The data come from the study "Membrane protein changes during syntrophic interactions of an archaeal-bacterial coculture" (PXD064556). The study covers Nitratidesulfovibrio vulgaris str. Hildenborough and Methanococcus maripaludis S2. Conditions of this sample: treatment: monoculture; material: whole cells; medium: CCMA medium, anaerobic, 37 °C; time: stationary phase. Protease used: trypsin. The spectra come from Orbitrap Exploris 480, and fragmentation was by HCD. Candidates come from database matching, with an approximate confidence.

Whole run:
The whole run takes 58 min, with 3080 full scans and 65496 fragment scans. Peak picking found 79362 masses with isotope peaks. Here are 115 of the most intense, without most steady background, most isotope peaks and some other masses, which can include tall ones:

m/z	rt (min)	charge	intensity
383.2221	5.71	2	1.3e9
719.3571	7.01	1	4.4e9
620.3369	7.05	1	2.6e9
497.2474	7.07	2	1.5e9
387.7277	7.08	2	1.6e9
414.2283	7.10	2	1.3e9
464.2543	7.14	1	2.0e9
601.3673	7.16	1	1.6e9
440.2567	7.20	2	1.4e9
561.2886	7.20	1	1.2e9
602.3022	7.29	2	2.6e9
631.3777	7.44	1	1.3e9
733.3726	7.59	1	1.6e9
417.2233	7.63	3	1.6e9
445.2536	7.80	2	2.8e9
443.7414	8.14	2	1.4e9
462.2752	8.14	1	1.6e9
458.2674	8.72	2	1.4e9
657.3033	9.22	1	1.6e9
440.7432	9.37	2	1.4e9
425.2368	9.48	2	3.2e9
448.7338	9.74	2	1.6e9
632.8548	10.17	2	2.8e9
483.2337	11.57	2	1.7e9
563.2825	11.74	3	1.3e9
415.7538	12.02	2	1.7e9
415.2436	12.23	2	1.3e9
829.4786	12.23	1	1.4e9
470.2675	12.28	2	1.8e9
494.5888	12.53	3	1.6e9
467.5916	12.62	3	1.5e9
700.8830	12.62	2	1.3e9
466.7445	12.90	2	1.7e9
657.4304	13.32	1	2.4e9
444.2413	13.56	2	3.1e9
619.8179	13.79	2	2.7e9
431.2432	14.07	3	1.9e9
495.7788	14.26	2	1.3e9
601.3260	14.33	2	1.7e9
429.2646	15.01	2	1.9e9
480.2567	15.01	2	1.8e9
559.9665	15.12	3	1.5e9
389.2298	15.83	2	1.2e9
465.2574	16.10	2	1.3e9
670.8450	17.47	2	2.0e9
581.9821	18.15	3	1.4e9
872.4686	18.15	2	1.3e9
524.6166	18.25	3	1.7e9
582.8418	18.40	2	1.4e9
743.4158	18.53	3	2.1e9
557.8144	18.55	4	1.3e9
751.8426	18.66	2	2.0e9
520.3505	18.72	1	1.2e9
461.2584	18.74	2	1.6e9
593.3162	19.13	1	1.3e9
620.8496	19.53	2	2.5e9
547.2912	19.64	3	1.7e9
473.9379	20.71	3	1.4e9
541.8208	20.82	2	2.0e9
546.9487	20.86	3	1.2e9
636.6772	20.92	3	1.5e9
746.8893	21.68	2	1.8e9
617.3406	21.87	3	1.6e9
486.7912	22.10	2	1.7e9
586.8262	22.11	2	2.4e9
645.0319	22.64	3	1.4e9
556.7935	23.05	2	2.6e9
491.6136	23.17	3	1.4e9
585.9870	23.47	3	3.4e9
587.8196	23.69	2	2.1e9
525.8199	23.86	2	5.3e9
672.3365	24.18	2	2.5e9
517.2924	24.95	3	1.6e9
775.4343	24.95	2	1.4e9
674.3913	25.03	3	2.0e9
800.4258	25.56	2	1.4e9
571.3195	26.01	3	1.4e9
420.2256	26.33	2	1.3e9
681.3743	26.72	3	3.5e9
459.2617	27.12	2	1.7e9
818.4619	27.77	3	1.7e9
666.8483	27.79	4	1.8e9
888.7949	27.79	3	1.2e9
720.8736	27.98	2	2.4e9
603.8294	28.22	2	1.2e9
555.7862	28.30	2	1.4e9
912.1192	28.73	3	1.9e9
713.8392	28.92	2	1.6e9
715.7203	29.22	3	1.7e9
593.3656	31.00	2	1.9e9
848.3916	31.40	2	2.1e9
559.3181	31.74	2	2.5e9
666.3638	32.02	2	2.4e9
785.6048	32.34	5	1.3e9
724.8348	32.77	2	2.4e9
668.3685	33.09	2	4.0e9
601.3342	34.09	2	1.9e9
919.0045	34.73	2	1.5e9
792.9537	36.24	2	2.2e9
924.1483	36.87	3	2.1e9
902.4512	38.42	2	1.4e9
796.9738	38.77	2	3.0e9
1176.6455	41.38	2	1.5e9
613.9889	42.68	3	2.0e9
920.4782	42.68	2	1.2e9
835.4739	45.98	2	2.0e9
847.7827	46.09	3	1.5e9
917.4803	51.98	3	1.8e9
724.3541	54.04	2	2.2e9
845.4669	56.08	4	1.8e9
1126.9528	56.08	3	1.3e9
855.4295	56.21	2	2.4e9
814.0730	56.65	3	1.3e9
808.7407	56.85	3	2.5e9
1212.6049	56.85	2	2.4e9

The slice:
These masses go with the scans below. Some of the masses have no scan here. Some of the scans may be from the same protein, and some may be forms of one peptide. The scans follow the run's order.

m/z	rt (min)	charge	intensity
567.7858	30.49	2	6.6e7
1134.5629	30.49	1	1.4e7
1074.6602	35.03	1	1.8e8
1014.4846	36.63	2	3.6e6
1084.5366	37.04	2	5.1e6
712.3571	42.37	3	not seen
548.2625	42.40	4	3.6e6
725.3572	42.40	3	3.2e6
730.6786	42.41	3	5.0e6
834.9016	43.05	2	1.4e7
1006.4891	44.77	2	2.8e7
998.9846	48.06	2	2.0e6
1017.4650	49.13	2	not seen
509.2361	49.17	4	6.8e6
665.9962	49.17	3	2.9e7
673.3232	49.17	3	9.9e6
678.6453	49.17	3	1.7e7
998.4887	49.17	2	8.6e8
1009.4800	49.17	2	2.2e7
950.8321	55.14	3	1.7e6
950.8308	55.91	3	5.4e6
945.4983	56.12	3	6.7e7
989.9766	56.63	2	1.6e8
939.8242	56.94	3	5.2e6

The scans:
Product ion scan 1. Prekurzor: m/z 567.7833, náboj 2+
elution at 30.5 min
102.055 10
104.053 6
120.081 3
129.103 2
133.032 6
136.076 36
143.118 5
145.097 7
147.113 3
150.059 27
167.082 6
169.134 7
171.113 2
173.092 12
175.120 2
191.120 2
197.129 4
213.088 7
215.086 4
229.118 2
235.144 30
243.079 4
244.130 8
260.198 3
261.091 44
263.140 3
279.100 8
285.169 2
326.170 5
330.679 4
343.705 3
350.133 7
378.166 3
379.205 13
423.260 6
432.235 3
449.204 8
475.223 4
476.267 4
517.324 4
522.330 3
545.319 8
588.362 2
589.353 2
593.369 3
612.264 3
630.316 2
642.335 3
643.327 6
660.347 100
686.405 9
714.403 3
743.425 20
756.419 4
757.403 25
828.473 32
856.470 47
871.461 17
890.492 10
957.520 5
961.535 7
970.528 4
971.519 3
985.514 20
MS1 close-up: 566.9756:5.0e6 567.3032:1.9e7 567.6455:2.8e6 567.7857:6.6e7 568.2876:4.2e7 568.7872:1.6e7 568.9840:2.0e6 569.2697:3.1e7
Potential peptides:
- RQFLDPVEM [99%]
Ion assignments:
imm(E) 102.055
imm(M) 104.053
imm(F) 120.081
y1 150.059
internal PV-CO 169.134
internal PV 197.129
internal DP 213.088
internal LD 229.118
y2-H2O 261.091
y2 279.100
b2 285.169
internal LDP 326.170
b5(2+) 330.679
y3 378.166
b6(2+) 379.205
b3 432.235
y4 475.223
a4 517.324
b4 545.319
b5-H2O 642.335
b5-NH3 643.327
b5 660.347
b6 757.403
a7 828.473
b7 856.470
a8 957.520
b8 985.514

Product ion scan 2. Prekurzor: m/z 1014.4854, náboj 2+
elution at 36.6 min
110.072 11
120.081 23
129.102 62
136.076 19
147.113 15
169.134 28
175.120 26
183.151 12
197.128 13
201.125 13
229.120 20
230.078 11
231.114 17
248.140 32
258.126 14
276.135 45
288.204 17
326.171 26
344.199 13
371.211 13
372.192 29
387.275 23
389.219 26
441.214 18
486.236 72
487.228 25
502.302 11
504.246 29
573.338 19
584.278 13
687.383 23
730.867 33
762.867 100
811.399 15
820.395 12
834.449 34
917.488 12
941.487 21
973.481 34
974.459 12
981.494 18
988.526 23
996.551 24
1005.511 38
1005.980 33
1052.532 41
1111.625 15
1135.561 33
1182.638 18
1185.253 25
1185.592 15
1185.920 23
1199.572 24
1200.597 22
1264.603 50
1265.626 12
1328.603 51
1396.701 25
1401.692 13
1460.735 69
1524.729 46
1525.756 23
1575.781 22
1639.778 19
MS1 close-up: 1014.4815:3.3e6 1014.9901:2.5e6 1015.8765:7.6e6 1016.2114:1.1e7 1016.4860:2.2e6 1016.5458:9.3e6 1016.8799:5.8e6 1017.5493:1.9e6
Potential peptides:
- QFLDPVEM[Oxidation]AM[Oxidation]FNADVIR [99%]
Ion assignments:
imm(F) 120.081
internal PV-CO 169.134
y1 175.120
internal PV 197.128
internal LD-CO 201.125
internal LD 229.120
a2 248.140
b2-H2O 258.126
b2 276.135
y2 288.204
internal LDP 326.171
b3-H2O 371.211
b3-NH3 372.192
y3 387.275
b3 389.219
b4-H2O 486.236
b4-NH3 487.228
y4 502.302
b4 504.246
y5 573.338
b5-NH3 584.278
y6 687.383
y13-CH4SO(2+) 730.867
y13(2+) 762.867
b7-H2O 811.399
y14(2+) 820.395
y7 834.449
y8-CH4SO 917.488
y8 981.494
y9-CH4SO 988.526
p-NH3(2+) 1005.980
y9 1052.532
y10-CH4SO 1135.561
y10 1199.572
y11-CH4SO 1264.603
y11 1328.603
y13-CH4SO 1460.735
y13 1524.729
y14 1639.778

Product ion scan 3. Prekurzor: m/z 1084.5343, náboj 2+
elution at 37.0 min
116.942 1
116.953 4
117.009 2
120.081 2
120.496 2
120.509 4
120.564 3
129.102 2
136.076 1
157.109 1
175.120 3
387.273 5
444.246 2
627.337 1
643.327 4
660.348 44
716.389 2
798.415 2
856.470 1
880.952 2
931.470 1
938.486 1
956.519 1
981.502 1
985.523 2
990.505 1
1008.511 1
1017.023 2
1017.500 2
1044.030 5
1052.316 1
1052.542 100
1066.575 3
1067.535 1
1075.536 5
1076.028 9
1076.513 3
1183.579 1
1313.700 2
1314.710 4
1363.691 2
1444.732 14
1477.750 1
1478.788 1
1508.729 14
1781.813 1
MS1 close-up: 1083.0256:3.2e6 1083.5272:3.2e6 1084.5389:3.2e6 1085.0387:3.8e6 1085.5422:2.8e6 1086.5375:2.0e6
Compared with scan 2, the neutral mass is about 140.10 Da heavier. Recurring here: that scan's y1, y3, y8 and y9.
Potential peptides:
- RQFLDPVEMAM[Oxidation]FNADVIR [70%]
- RQFLDPVEM[Oxidation]AMFNADVIR [20%]
Ion assignments under the best match:
imm(F) 120.081
y1-H2O 157.109
y1 175.120
y3 387.273
b5-NH3 643.327
b5 660.348
b7 856.470
y8 981.502
b8 985.523
y9 1052.542
p-H2O(2+) 1075.536
p-NH3(2+) 1076.028
y10 1183.579
y13-CH4SO 1444.732
y13 1508.729
b15 1781.813

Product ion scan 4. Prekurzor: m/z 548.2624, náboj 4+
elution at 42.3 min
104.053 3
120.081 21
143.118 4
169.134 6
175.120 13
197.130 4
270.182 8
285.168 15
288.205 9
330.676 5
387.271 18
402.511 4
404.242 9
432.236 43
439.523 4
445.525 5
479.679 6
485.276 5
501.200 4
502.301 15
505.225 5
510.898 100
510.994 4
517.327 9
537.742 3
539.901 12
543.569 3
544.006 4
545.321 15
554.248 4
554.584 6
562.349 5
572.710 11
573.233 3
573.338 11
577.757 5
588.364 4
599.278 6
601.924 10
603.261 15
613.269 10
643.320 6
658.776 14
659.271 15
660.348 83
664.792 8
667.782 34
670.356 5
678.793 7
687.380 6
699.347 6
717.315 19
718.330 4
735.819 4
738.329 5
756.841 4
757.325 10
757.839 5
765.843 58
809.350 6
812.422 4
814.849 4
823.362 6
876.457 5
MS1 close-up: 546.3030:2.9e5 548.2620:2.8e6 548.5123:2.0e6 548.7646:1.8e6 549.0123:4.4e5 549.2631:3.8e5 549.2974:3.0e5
Against scan 1, this peptide measures about 1055.47 Da heavier. The peaks in common include that scan's b2, b3, b4, b5 and b5(2+).
Potential peptides:
- RQFLDPVEMAMFNADVIR plus a calcium ion in place of two protons (+37.947 Da), site not determined [90%]
Ion assignments:
imm(M) 104.053
imm(F) 120.081
internal PV-CO 169.134
y1 175.120
internal PV 197.130
b2 285.168
y2 288.205
b5(2+) 330.676
y3 387.271
a3 404.242
b3 432.236
y4-NH3 485.276
y4 502.301
a4 517.327
p-NH3(4+) 544.006
b4 545.321
y5 573.338
b9(2+) 577.757
b10(2+) 613.269
b5-NH3 643.320
y11-H2O(2+) 658.776
y11-NH3(2+) 659.271
b5 660.348
y11(2+) 667.782
y6-NH3 670.356
b11(2+) 678.793
y6 687.380
y12(2+) 717.315
y13-H2O(2+) 756.841
y13-NH3(2+) 757.325
y13(2+) 765.843
b13(2+) 809.350
y14-NH3(2+) 814.849
y14(2+) 823.362

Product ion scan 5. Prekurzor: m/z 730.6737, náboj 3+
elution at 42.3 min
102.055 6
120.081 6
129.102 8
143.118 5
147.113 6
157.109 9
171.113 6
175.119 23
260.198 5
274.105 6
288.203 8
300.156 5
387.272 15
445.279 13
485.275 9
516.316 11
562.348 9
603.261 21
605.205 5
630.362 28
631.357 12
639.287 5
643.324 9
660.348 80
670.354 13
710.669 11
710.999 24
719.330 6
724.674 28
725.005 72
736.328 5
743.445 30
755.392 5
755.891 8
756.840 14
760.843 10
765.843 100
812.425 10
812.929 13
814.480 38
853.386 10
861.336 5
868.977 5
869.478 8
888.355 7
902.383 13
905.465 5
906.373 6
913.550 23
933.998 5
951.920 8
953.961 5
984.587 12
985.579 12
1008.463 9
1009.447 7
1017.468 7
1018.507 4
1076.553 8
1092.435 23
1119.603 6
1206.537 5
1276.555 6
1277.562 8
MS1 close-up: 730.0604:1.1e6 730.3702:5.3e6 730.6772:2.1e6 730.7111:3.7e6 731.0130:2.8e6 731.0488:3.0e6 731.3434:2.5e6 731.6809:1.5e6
Potential peptides:
- RQFLDPVEMAMFNADVIR with a calcium ion in place of two protons (+37.947 Da); the site is not settled [30%]
Ion assignments:
imm(F) 120.081
y1-H2O 157.109
y1 175.119
y2 288.203
y3 387.272
y4-NH3 485.275
b5-NH3 643.324
b5 660.348
y6-NH3 670.354
p-H2O(3+) 724.674
p-NH3(3+) 725.005
y13-H2O(2+) 756.840
y13(2+) 765.843
b15(2+) 902.383
b16(2+) 951.920
b17(2+) 1008.463
y17(2+) 1017.468
y9-H2O 1018.507

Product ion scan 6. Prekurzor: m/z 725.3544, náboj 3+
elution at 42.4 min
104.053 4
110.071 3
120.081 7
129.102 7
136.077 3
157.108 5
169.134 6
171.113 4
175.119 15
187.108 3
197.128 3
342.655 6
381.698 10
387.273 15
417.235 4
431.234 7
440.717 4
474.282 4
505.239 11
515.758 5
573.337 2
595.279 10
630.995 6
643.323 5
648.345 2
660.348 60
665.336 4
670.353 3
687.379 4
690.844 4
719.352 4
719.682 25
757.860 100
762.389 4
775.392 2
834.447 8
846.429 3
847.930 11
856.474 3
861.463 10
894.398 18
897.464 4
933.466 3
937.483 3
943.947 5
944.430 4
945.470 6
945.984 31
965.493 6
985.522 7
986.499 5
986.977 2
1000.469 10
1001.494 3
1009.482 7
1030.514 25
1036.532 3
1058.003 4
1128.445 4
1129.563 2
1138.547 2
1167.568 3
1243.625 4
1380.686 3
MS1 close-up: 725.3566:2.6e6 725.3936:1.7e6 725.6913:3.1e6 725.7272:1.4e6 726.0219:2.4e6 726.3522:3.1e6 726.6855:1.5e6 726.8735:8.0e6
Against scan 4, the neutral mass is about 15.98 Da lighter. The peaks in common include that scan's b5, y1, y3, y5 and y6. Moved by the same mass, divided by the ion's charge: that scan's y13(2+) to 757.860.
Potential peptides:
- RQFLDPVEMAMFNADVIR, carrying a sodium ion in place of a proton (+21.982 Da) at an undetermined site [90%]
Ion assignments:
imm(M) 104.053
imm(F) 120.081
y1-H2O 157.108
internal PV-CO 169.134
y1 175.119
internal PV 197.128
y3 387.273
y5 573.337
b5-NH3 643.323
b5 660.348
y6-NH3 670.353
y6 687.379
p-H2O(3+) 719.352
p-NH3(3+) 719.682
y13(2+) 757.860
y7 834.447
b7 856.474
b15(2+) 894.398
y8 965.493
b17(2+) 1000.469
y17(2+) 1009.482
y9 1036.532
b9 1138.547
y10 1167.568

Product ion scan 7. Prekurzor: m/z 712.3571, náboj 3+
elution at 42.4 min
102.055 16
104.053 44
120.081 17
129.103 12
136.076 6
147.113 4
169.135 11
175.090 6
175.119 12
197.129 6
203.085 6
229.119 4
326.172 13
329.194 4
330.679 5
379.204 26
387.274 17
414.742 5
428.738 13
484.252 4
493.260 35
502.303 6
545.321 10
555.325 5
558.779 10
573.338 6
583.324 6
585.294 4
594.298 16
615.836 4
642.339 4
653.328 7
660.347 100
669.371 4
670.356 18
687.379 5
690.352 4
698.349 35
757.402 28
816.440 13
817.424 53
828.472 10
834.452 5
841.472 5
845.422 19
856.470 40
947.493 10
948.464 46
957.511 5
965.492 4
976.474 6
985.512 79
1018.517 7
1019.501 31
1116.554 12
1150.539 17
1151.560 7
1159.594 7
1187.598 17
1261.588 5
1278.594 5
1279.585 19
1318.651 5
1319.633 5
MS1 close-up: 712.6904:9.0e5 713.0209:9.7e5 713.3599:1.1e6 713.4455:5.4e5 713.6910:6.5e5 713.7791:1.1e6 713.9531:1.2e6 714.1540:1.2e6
Potential peptides: not identified

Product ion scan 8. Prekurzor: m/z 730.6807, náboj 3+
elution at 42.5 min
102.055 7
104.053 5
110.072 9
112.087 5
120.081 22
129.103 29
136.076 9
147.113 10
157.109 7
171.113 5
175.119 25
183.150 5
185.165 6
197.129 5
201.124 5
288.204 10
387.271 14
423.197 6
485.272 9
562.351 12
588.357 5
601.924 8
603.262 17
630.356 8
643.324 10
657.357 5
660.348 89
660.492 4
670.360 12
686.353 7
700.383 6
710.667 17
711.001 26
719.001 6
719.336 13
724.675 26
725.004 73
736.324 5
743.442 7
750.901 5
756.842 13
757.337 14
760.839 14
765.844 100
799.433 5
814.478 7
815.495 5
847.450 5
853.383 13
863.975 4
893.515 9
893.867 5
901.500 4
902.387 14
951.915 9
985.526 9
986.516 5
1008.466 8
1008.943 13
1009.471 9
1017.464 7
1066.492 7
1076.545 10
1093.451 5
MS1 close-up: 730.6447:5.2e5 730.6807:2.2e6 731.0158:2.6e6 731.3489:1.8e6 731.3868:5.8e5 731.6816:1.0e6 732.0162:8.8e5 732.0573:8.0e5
Same neutral mass and time as scan 4, whose b5, y2, y3 and y13(2+) recur. So it is probably the same peptide, though this scan can't settle it alone.
Potential peptides: unassigned

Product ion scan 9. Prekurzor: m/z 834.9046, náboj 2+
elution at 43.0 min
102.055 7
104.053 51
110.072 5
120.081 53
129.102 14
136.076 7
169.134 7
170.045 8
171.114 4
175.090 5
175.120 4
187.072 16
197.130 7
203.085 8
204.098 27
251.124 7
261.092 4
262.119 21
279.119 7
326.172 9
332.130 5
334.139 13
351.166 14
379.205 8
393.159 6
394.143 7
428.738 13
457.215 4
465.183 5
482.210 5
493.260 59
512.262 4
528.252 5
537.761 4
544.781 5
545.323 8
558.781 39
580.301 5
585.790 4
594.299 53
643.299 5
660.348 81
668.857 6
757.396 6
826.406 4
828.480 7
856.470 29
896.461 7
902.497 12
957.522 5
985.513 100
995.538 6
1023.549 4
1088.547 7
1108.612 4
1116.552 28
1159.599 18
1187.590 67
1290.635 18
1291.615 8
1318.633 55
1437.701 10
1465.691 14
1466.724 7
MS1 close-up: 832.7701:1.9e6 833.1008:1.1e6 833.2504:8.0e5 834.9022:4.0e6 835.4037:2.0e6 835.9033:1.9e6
Relative to scan 1, the neutral mass is about 534.24 Da heavier. Shared peaks include that scan's b4, b5, b6, b7 and b8.
Potential peptides:
- RQFLDPVEMAMFNA [99%]
Ion assignments:
imm(E) 102.055
imm(M) 104.053
imm(F) 120.081
internal PV-CO 169.134
internal MA-CO 175.090
y2-NH3 187.072
internal PV 197.130
internal MA 203.085
y2 204.098
internal MF-CO 251.124
internal EM 261.092
internal FN 262.119
internal MF 279.119
internal LDP 326.172
internal EMA 332.130
y3-NH3 334.139
y3 351.166
internal MFN 393.159
b7(2+) 428.738
internal PVEM 457.215
y4-NH3 465.183
y4 482.210
b8(2+) 493.260
internal PVEMA 528.252
b4 545.323
b9(2+) 558.781
b10-NH3(2+) 585.790
b10(2+) 594.299
b5 660.348
b6 757.396
a7 828.480
b7 856.470
a8 957.522
b8 985.513
b9 1116.552
a10 1159.599
b10 1187.590
a11 1290.635
b11 1318.633
a12 1437.701
b12 1465.691

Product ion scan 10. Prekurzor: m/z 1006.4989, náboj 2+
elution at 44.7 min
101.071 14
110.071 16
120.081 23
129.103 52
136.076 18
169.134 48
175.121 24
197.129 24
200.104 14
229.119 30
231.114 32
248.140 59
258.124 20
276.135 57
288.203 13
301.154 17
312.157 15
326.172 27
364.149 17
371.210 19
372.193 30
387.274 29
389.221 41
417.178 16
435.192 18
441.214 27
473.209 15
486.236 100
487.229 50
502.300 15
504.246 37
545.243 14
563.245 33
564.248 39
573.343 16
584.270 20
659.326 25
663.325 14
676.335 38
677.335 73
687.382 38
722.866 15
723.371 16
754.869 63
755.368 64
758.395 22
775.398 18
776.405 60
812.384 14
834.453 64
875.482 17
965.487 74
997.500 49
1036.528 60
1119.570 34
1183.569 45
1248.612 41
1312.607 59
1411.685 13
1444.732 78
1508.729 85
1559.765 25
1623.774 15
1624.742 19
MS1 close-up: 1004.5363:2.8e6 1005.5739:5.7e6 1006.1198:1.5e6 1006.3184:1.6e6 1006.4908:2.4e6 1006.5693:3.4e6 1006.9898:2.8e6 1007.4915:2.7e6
Relative to scan 2, this peptide measures about 15.97 Da lighter. Recurring here: scan 2's b4, y1, y2, y3, y4, y5, y6 and y7. Moved by the same mass, divided by the ion's charge: scan 2's y11 to 1312.607, y13 to 1508.729, y13(2+) to 754.869, y14 to 1623.774.
Potential peptides:
- QFLDPVEM[Oxidation]AMFNADVIR [90%]
Ion assignments:
a1 101.071
imm(F) 120.081
internal PV-CO 169.134
y1 175.121
internal PV 197.129
internal LD 229.119
a2 248.140
b2-H2O 258.124
b2 276.135
y2 288.203
internal DPV 312.157
internal LDP 326.172
b3-H2O 371.210
b3-NH3 372.193
y3 387.274
b3 389.221
internal PVEM[Oxidation] 473.209
b4-H2O 486.236
b4-NH3 487.229
y4 502.300
b4 504.246
y5 573.343
b5-NH3 584.270
y6 687.382
y13-CH4SO(2+) 722.866
y13-CH4SO(2+) M+1 723.371
y13(2+) 754.869
y13(2+) M+1 755.368
y14(2+) 812.384
y7 834.453
y8 965.487
y9 1036.528
y10-CH4SO 1119.570
y10 1183.569
y11-CH4SO 1248.612
y11 1312.607
y12 1411.685
y13-CH4SO 1444.732
y13 1508.729
y14-CH4SO 1559.765
y14 1623.774

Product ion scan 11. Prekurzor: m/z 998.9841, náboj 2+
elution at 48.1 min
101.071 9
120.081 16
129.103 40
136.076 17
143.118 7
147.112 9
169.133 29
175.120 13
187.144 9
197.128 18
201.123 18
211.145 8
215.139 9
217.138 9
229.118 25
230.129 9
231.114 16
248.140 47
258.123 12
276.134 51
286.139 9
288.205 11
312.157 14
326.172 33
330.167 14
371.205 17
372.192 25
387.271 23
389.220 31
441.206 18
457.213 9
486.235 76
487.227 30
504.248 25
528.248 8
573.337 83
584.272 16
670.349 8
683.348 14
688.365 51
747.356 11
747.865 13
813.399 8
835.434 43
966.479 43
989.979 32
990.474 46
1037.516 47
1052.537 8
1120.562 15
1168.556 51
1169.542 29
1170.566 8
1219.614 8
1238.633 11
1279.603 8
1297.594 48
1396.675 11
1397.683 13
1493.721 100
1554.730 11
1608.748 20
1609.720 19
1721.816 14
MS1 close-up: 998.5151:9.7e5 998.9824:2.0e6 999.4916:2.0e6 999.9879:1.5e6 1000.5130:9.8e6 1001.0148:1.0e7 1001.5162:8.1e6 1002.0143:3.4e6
Compared with scan 10, the neutral mass is about 15.03 Da lighter. Recurring here: scan 10's b2, b3, b4, y1, y2, y3 and y5. Shifted by that mass, divided by the ion's charge: that scan's y10 to 1168.556, y11 to 1297.594, y12 to 1396.675, y13 to 1493.721, y13(2+) to 747.356.
Potential peptides:
- QFLDPVEMAMFN[Deamidated]ADVIR [99%]
Ion assignments:
a1 101.071
imm(F) 120.081
internal PV-CO 169.133
y1 175.120
internal PV 197.128
internal LD-CO 201.123
internal LD 229.118
a2 248.140
b2-H2O 258.123
b2 276.134
internal ADV 286.139
y2 288.205
internal DPV 312.157
internal LDP 326.172
b3-H2O 371.205
b3-NH3 372.192
y3 387.271
b3 389.220
internal PVEM 457.213
b4-H2O 486.235
b4-NH3 487.227
b4 504.248
internal PVEMA 528.248
y5 573.337
b5-NH3 584.272
y6-H2O 670.349
b6-NH3 683.348
y6 688.365
y13(2+) 747.356
y7 835.434
y8 966.479
p-H2O(2+) 989.979
p-NH3(2+) 990.474
y9 1037.516
y10 1168.556
y11 1297.594
y12 1396.675
y12 M+1 1397.683
y13 1493.721
y14 1608.748
y15 1721.816

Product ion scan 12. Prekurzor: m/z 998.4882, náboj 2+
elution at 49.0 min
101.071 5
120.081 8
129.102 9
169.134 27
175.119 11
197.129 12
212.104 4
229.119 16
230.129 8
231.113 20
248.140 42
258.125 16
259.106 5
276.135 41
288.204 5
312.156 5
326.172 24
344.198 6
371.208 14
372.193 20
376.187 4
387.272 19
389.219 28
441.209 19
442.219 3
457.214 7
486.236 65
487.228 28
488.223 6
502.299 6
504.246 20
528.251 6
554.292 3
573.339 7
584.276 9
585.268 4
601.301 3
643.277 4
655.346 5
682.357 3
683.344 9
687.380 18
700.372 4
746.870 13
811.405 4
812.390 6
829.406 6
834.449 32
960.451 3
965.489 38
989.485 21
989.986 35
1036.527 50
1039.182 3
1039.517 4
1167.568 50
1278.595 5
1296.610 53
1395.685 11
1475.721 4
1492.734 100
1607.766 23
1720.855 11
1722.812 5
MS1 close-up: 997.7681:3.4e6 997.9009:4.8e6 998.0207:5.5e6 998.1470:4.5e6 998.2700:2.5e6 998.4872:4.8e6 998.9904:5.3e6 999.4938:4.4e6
Against scan 11, the neutral mass is about 0.99 Da lighter. Shared peaks include that scan's b2, b3, b4, y1, y2, y3 and y5. Moved by the same mass: that scan's y6 to 687.380, y7 to 834.449, y8 to 965.489, y9 to 1036.527, y10 to 1167.568.
Potential peptides:
- QFLDPVEMAMFNADVIR [99%]
Ion assignments:
a1 101.071
imm(F) 120.081
internal PV-CO 169.134
y1 175.119
internal PV 197.129
internal LD 229.119
a2 248.140
b2-H2O 258.125
b2-NH3 259.106
b2 276.135
y2 288.204
internal DPV 312.156
internal LDP 326.172
b3-H2O 371.208
b3-NH3 372.193
internal FLD 376.187
y3 387.272
b3 389.219
internal PVEM 457.214
b4-H2O 486.236
y4 502.299
b4 504.246
internal PVEMA 528.251
y5 573.339
b5 601.301
b6-H2O 682.357
b6-NH3 683.344
y6 687.380
b6 700.372
y13(2+) 746.870
b7-H2O 811.405
b7-NH3 812.390
b7 829.406
y7 834.449
b8 960.451
y8 965.489
p-H2O(2+) 989.485
p-H2O(2+) M+1 989.986
y9 1036.527
y10 1167.568
y11-H2O 1278.595
y11 1296.610
y12 1395.685
y13 1492.734
y14 1607.766
y15 1720.855

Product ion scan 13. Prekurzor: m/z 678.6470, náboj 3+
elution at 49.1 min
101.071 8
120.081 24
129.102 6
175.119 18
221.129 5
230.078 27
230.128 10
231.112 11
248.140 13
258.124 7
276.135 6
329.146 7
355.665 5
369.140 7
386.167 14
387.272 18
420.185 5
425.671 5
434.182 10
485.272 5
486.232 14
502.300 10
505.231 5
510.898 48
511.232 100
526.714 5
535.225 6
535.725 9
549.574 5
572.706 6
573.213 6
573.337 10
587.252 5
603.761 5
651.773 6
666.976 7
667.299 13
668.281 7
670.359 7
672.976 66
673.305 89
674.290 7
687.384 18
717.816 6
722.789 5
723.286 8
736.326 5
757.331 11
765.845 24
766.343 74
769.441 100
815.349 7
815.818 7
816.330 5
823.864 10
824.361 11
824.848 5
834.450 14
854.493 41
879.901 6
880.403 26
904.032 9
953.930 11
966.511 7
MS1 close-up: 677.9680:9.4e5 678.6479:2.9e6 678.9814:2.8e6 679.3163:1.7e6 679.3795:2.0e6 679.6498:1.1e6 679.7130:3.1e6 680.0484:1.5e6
Compared with scan 12, this peptide measures about 37.96 Da heavier. Recurring here: scan 12's b2, y1, y3, y4, y5, y6 and y7. Moved by the same mass, divided by the ion's charge: scan 12's y13(2+) to 765.845.
Potential peptides:
- QFLDPVEMAMFNADVIR plus a calcium ion in place of two protons (+37.947 Da), site not determined [90%]
Ion assignments:
a1 101.071
imm(F) 120.081
y1 175.119
a2 248.140
b2-H2O 258.124
b2 276.135
y3 387.272
y4-NH3 485.272
b4-H2O 486.232
y4 502.300
y5 573.337
y6-NH3 670.359
p-NH3(3+) 672.976
p-NH3(3+) M+1 673.305
y6 687.384
y13-NH3(2+) 757.331
y13(2+) 765.845
y7 834.450
y15(2+) 879.901

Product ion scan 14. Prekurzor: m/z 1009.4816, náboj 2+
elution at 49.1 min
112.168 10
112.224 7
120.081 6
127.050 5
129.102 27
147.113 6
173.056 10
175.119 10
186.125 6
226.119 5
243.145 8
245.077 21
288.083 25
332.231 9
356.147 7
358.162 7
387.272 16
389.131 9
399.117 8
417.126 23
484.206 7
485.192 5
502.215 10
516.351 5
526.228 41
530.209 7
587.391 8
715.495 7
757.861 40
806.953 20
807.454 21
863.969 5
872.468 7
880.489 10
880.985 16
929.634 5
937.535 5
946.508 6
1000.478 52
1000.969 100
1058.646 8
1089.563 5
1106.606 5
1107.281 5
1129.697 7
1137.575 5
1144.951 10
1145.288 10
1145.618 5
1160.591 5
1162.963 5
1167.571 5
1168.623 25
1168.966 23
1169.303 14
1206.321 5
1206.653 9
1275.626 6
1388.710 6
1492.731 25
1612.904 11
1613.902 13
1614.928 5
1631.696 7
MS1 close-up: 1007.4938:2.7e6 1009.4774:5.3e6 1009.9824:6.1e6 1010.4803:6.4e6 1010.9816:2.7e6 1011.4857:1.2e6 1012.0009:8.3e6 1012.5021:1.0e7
Potential peptides: no peptide assigned

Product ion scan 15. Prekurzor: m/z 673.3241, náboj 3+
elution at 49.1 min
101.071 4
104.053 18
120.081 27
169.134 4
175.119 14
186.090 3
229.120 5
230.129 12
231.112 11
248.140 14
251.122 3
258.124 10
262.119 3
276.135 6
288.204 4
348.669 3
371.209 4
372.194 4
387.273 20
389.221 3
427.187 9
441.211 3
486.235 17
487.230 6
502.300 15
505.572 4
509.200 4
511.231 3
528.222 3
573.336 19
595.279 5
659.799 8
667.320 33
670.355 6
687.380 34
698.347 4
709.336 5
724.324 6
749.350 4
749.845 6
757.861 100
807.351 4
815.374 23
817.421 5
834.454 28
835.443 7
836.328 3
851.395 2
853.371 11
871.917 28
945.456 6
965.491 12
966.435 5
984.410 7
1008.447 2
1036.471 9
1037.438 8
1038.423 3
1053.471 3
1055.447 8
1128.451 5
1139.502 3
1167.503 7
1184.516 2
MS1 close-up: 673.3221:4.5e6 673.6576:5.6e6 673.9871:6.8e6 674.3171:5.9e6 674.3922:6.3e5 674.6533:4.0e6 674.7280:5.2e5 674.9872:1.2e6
Compared with scan 12, this peptide measures about 21.99 Da heavier. Shared peaks include scan 12's y1, y2, y3, y4, y5, y6, y7 and y8. Shifted by that mass, divided by the ion's charge: that scan's b7 to 851.395, y13(2+) to 757.861.
Potential peptides:
- QFLDPVEMAMFNADVIR plus a sodium ion in place of a proton (+21.982 Da), site not determined [90%]
Ion assignments:
a1 101.071
imm(M) 104.053
imm(F) 120.081
y1 175.119
internal LD 229.120
a2 248.140
b2-H2O 258.124
internal FN 262.119
b2 276.135
y2 288.204
b3-H2O 371.209
b3-NH3 372.194
y3 387.273
b3 389.221
b4-H2O 486.235
y4 502.300
y5 573.336
y11(2+) 659.799
p-H2O(3+) 667.320
y6-NH3 670.355
y6 687.380
y12(2+) 709.336
y13-NH3(2+) 749.350
y13-NH3(2+) M+1 749.845
y13(2+) 757.861
y14(2+) 815.374
y7-NH3 817.421
y7 834.454
b7 851.395
y15(2+) 871.917
y16(2+) 945.456
y8 965.491
b9 1053.471
b10 1184.516

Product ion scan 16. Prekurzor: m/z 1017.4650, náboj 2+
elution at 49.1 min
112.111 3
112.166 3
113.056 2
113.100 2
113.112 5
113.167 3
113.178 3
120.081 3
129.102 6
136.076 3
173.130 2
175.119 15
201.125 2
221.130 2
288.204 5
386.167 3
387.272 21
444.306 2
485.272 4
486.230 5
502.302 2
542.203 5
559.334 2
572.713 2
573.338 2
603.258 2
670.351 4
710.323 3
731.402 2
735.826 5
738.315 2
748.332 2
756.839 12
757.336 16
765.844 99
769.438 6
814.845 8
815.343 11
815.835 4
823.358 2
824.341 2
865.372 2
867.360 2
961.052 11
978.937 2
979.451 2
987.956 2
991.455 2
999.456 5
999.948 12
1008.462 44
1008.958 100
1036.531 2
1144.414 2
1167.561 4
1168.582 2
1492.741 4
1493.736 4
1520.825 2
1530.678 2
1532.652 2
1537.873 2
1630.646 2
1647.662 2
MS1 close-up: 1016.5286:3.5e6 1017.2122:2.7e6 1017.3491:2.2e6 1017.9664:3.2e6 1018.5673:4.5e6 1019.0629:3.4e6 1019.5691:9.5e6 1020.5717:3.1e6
Same neutral mass as scan 13, at another charge and at about the same time. A modification may sit on another residue here, which would move the fragments between the two sites. Recurring here: scan 13's y1, y3, y4 and y5.
Potential peptides:
- QFLDPVEMAMFNADVIR plus a calcium ion in place of two protons (+37.947 Da), site not determined [90%]
Ion assignments:
imm(F) 120.081
y1 175.119
y2 288.204
y3 387.272
y4-NH3 485.272
y4 502.302
b4 542.203
y5 573.338
y6-NH3 670.351
a6 710.323
b6 738.315
y14-NH3(2+) 814.845
y14-NH3(2+) M+1 815.343
y14(2+) 823.358
b7 867.360
p-H2O(2+) 1008.462
p-NH3(2+) 1008.958
y9 1036.531
y10 1167.561
y13 1492.741
y13 M+1 1493.736
b13 1532.652
b14-NH3 1630.646
b14 1647.662

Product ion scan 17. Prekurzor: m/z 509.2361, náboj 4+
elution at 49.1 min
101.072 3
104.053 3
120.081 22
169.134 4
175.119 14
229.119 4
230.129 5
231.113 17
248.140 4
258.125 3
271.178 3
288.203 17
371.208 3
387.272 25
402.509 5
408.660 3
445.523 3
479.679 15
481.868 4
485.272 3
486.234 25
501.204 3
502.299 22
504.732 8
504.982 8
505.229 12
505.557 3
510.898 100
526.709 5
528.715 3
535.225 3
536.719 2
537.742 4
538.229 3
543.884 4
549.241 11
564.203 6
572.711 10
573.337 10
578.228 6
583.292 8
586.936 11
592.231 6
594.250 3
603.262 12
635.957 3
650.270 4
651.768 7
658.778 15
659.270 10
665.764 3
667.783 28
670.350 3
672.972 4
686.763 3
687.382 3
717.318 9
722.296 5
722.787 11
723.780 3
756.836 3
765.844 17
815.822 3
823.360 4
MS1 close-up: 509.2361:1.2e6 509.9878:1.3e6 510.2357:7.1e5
The same neutral mass and time as scan 13, whose y3, y4, y5, y6 and y13(2+) recur. So this is probably the same peptide, though this scan can't settle it alone.
Potential peptides: no confident match

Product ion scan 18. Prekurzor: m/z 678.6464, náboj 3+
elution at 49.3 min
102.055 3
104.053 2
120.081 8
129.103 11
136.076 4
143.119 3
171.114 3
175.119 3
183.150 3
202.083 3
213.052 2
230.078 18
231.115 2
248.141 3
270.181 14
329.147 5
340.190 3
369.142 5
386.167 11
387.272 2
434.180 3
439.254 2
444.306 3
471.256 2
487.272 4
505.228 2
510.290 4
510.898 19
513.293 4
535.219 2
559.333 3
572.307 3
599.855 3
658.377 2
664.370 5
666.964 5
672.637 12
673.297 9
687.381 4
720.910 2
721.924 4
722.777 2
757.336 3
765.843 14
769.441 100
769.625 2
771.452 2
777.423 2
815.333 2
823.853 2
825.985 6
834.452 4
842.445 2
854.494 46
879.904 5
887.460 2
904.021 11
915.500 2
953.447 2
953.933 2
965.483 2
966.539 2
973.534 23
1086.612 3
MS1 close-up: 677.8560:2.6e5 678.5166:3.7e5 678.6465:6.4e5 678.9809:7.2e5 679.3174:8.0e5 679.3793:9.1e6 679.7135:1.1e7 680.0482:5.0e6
Potential peptides:
- QFLDPVEMAMFNADVIR plus a calcium ion in place of two protons (+37.947 Da), site not determined [40%]
Ion assignments:
imm(M) 104.053
imm(F) 120.081
y1 175.119
a2 248.141
y3 387.272
p-H2O(3+) 672.637
y6 687.381
y13-NH3(2+) 757.336
y13(2+) 765.843
y7 834.452
y15(2+) 879.904
y16(2+) 953.447
y8 965.483

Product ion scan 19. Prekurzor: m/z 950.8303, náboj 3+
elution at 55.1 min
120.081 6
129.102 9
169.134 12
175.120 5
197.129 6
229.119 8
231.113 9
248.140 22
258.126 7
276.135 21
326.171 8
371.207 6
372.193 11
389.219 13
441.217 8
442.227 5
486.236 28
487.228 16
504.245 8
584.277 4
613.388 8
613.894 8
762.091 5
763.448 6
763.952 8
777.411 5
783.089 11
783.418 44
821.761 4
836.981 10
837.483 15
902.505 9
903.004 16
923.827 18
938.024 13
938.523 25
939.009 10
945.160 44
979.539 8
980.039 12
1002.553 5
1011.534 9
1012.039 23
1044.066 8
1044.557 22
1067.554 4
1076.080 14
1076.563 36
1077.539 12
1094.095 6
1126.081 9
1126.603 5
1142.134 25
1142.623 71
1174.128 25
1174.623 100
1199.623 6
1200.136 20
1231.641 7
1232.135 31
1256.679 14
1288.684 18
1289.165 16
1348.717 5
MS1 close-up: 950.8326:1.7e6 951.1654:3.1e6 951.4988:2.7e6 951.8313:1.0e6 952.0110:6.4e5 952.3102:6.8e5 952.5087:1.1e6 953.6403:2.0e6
Relative to scan 2, the neutral mass is about 822.51 Da heavier. Shared peaks include scan 2's b2, b3, b4 and y1. Shifted by that mass, divided by the ion's charge: that scan's y13(2+) to 1174.128 (y22(2+) here), y14(2+) to 1231.641 (y23(2+) here).
Potential peptides:
- QFLDPVEM[Oxidation]AMFNADVIRVLAGTGALR [90%]
Ion assignments:
imm(F) 120.081
y1 175.120
a2 248.140
b2-H2O 258.126
b2 276.135
internal LDP 326.171
b3-H2O 371.207
b3-NH3 372.193
b3 389.219
b4-H2O 486.236
b4-NH3 487.228
b4 504.245
b5-NH3 584.277
y12(2+) 613.388
y12(2+) M+1 613.894
y15(2+) 763.448
y15(2+) M+1 763.952
y16(2+) 836.981
y16(2+) M+1 837.483
y17(2+) 902.505
y17(2+) M+1 903.004
y18(2+) 938.024
y18(2+) M+1 938.523
p-NH3(3+) 945.160
y19-CH4SO(2+) 979.539
y19-CH4SO(2+) M+1 980.039
y19(2+) 1011.534
y20-NH3(2+) 1067.554
y22(2+) 1174.128
y23(2+) 1231.641

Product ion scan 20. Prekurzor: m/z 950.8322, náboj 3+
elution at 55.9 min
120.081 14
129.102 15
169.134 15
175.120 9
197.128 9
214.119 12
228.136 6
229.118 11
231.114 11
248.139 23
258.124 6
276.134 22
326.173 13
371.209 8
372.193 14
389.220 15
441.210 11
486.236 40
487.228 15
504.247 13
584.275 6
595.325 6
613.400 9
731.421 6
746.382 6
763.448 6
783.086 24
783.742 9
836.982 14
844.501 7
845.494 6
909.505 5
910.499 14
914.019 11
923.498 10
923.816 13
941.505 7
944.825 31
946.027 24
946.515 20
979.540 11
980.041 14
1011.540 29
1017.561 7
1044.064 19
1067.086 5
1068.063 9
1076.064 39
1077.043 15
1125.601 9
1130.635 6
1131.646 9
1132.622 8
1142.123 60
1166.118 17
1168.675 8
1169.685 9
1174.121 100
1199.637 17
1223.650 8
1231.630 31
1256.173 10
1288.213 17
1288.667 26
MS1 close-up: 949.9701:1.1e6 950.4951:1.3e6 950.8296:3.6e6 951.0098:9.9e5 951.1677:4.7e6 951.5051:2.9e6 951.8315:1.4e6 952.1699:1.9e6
The same precursor as scan 19. A modification may sit on another residue here, which would move the fragments between the two sites. Shared peaks include that scan's b4, y1, y12(2+), y15(2+), y16(2+), y19(2+), y22(2+) and y23(2+).
Potential peptides:
- QFLDPVEMAM[Oxidation]FNADVIRVLAGTGALR [90%]
Ion assignments:
imm(F) 120.081
internal PV-CO 169.134
y1 175.120
internal PV 197.128
internal LD 229.118
a2 248.139
b2-H2O 258.124
b2 276.134
internal LDP 326.173
b3-H2O 371.209
b3-NH3 372.193
b3 389.220
b4-H2O 486.236
b4 504.247
b5-NH3 584.275
y12(2+) 613.400
y15(2+) 763.448
y16(2+) 836.982
y17(2+) 910.499
y18-CH4SO(2+) 914.019
p-H2O(3+) 944.825
y18(2+) 946.027
y19-CH4SO(2+) 979.540
y19-CH4SO(2+) M+1 980.041
y19(2+) 1011.540
y20-CH4SO(2+) 1044.064
y20(2+) 1076.064
y21(2+) 1125.601
y22-CH4SO(2+) 1142.123
y22(2+) 1174.121
y23-CH4SO(2+) 1199.637
y23(2+) 1231.630

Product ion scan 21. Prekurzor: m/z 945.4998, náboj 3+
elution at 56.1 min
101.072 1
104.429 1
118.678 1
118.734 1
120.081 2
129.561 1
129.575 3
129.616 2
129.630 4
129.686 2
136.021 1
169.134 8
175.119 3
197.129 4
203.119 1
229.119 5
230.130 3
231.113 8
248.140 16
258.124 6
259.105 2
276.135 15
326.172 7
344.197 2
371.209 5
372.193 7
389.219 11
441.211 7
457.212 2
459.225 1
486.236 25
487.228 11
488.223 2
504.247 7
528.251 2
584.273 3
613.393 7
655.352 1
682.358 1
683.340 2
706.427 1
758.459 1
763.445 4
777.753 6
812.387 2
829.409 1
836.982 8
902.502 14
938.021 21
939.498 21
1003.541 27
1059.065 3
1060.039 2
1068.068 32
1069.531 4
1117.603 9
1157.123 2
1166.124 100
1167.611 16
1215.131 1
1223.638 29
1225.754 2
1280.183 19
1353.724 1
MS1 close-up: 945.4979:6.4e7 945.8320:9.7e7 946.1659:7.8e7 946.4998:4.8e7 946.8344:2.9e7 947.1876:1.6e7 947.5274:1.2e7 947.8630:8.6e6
Relative to scan 19, this peptide measures about 15.99 Da lighter. The peaks in common include scan 19's b3, b4, y1, y12(2+), y15(2+), y16(2+), y17(2+) and y18(2+). Shifted by that mass, divided by the ion's charge: that scan's y19(2+) to 1003.541, y22(2+) to 1166.124, y23(2+) to 1223.638.
Potential peptides:
- QFLDPVEMAMFNADVIRVLAGTGALR [99%]
Ion assignments:
a1 101.072
imm(F) 120.081
internal PV-CO 169.134
y1 175.119
internal PV 197.129
internal LD 229.119
a2 248.140
b2-H2O 258.124
b2-NH3 259.105
b2 276.135
internal LDP 326.172
b3-H2O 371.209
b3-NH3 372.193
b3 389.219
internal PVEM 457.212
b4-H2O 486.236
b4 504.247
internal PVEMA 528.251
b5-NH3 584.273
y12(2+) 613.393
b6-H2O 682.358
b6-NH3 683.340
y14(2+) 706.427
y8 758.459
y15(2+) 763.445
b7-NH3 812.387
b7 829.409
y16(2+) 836.982
y17(2+) 902.502
y18(2+) 938.021
p-H2O(3+) 939.498
y19(2+) 1003.541
y20-H2O(2+) 1059.065
y20(2+) 1068.068
y21(2+) 1117.603
y22-H2O(2+) 1157.123
y22(2+) 1166.124
y23-NH3(2+) 1215.131
y23(2+) 1223.638
y24(2+) 1280.183
y25(2+) 1353.724

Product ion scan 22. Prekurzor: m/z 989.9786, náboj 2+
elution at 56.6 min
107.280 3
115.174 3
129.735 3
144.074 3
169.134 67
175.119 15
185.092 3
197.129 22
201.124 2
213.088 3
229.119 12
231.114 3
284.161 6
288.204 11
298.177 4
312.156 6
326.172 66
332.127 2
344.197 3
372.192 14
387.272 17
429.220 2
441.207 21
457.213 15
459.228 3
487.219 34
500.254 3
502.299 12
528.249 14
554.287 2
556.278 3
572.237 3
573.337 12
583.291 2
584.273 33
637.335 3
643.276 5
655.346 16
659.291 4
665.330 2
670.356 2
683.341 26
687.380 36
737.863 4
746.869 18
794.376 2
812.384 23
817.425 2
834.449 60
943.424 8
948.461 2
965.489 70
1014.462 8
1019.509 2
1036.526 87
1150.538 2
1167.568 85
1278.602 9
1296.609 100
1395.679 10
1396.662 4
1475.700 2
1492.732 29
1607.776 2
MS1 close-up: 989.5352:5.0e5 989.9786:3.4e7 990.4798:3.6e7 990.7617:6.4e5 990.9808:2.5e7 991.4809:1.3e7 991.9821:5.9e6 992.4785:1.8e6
Relative to scan 12, the neutral mass is about 17.02 Da lighter. Shared peaks include that scan's y7, y8, y9, y10, y11, y12, y13 and y13(2+). Moved by the same mass: that scan's b3 to 372.192, b4 to 487.219, b5 to 584.273, b6 to 683.341, b7 to 812.384.
Potential peptides:
- [Gln->pyro-Glu]-QFLDPVEMAMFNADVIR [99%]
Ion assignments:
internal PV-CO 169.134
y1 175.119
internal DP-CO 185.092
internal PV 197.129
internal LD-CO 201.124
internal DP 213.088
internal LD 229.119
a2 231.114
y2 288.204
internal DPV 312.156
internal LDP 326.172
internal EMA 332.127
a3 344.197
b3 372.192
y3 387.272
internal PVEM 457.213
a4 459.228
b4 487.219
y4 502.299
internal PVEMA 528.249
a5 556.278
y5 573.337
b5 584.273
a6 655.346
internal PVEMAM 659.291
b6-H2O 665.330
y6-NH3 670.356
b6 683.341
y6 687.380
y13-H2O(2+) 737.863
y13(2+) 746.869
b7-H2O 794.376
b7 812.384
y7-NH3 817.425
y7 834.449
b8 943.424
y8-NH3 948.461
y8 965.489
b9 1014.462
y9-NH3 1019.509
y9 1036.526
y10-NH3 1150.538
y10 1167.568
y11-H2O 1278.602
y11 1296.609
y12 1395.679
y13-NH3 1475.700
y13 1492.732

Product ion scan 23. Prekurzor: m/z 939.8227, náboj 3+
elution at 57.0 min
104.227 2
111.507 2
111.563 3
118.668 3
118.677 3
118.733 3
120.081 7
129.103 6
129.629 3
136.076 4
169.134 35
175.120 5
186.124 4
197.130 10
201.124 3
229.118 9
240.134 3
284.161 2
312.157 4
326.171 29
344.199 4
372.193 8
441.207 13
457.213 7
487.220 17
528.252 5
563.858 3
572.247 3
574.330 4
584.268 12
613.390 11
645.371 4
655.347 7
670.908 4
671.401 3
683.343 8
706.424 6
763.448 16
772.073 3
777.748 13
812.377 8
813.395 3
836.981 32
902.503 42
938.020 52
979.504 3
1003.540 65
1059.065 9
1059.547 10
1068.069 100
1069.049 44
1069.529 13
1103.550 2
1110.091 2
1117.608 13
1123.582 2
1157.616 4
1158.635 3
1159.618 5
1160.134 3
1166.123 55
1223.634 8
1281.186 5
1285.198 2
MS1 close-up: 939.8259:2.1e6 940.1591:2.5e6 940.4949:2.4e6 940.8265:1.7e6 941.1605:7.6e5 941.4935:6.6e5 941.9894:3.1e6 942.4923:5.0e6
Compared with scan 21, the neutral mass is about 17.03 Da lighter. Shared peaks include scan 21's y16(2+), y17(2+), y18(2+), y19(2+), y20(2+), y21(2+), y22(2+) and y23(2+). Shifted by that mass: scan 21's b3 to 372.193, b4 to 487.220, b7 to 812.377.
Potential peptides:
- [Gln->pyro-Glu]-QFLDPVEMAMFNADVIRVLAGTGALR [99%]
Ion assignments:
imm(F) 120.081
internal PV-CO 169.134
y1 175.120
internal PV 197.130
internal LD-CO 201.124
internal LD 229.118
internal DPV 312.157
internal LDP 326.171
a3 344.199
b3 372.193
internal PVEM 457.213
b4 487.220
internal PVEMA 528.252
y11(2+) 563.858
y6 574.330
b5 584.268
y12(2+) 613.390
y7 645.371
a6 655.347
y13(2+) 670.908
b6 683.343
y14(2+) 706.424
y15(2+) 763.448
b7 812.377
y16(2+) 836.981
y17(2+) 902.503
y18(2+) 938.020
y19(2+) 1003.540
y20-H2O(2+) 1059.065
y20-NH3(2+) 1059.547
y20(2+) 1068.069
y21(2+) 1117.608
y22-NH3(2+) 1157.616
y22(2+) 1166.123
y23(2+) 1223.634

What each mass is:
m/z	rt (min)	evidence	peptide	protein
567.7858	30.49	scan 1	RQFLDPVEM	mtd
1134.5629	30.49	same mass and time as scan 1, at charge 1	RQFLDPVEM	mtd
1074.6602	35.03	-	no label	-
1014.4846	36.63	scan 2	QFLDPVEM[Oxidation]AM[Oxidation]FNADVIR	mtd
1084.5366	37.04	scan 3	RQFLDPVEMAM[Oxidation]FNADVIR (site uncertain)	mtd
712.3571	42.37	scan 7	no label	-
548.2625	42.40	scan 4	RQFLDPVEMAMFNADVIR, carrying a calcium ion in place of two protons (+37.947 Da) at an undetermined site	mtd
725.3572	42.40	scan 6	RQFLDPVEMAMFNADVIR plus a sodium ion in place of a proton (+21.982 Da), site not determined	mtd
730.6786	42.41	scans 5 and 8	RQFLDPVEMAMFNADVIR plus a calcium ion in place of two protons (+37.947 Da), site not determined (only a guess)	mtd, if the peptide is right
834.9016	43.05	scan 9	RQFLDPVEMAMFNA	mtd
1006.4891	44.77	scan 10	QFLDPVEM[Oxidation]AMFNADVIR	mtd
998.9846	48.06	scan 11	QFLDPVEMAMFN[Deamidated]ADVIR	mtd
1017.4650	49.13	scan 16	QFLDPVEMAMFNADVIR + a calcium ion in place of two protons (+37.947 Da) (site open)	mtd
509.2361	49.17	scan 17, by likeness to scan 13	QFLDPVEMAMFNADVIR with a calcium ion in place of two protons (+37.947 Da) (unlocalised)	mtd
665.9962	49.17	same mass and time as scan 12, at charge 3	QFLDPVEMAMFNADVIR	mtd
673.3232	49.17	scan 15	QFLDPVEMAMFNADVIR with a sodium ion in place of a proton (+21.982 Da) (unlocalised)	mtd
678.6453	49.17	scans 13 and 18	QFLDPVEMAMFNADVIR, carrying a calcium ion in place of two protons (+37.947 Da) at an undetermined site	mtd
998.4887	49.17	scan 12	QFLDPVEMAMFNADVIR	mtd
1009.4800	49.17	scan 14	no label	-
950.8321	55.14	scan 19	QFLDPVEM[Oxidation]AMFNADVIRVLAGTGALR	mtd
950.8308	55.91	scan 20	QFLDPVEMAM[Oxidation]FNADVIRVLAGTGALR	mtd
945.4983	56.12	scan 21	QFLDPVEMAMFNADVIRVLAGTGALR	mtd
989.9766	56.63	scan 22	[Gln->pyro-Glu]-QFLDPVEMAMFNADVIR	mtd
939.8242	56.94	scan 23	[Gln->pyro-Glu]-QFLDPVEMAMFNADVIRVLAGTGALR	mtd

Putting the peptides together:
- Scans 1, 2, 3, 4, 6, 9, 10, 11, 12, 13, 15, 16, 19, 20, 21, 22 and 23: 5 peptides of F420-dependent methylenetetrahydromethanopterin dehydrogenase (mtd, Q6M099). These scans cover residues 125-151 of its 277 residues. Scans 5 and 18 may belong here too.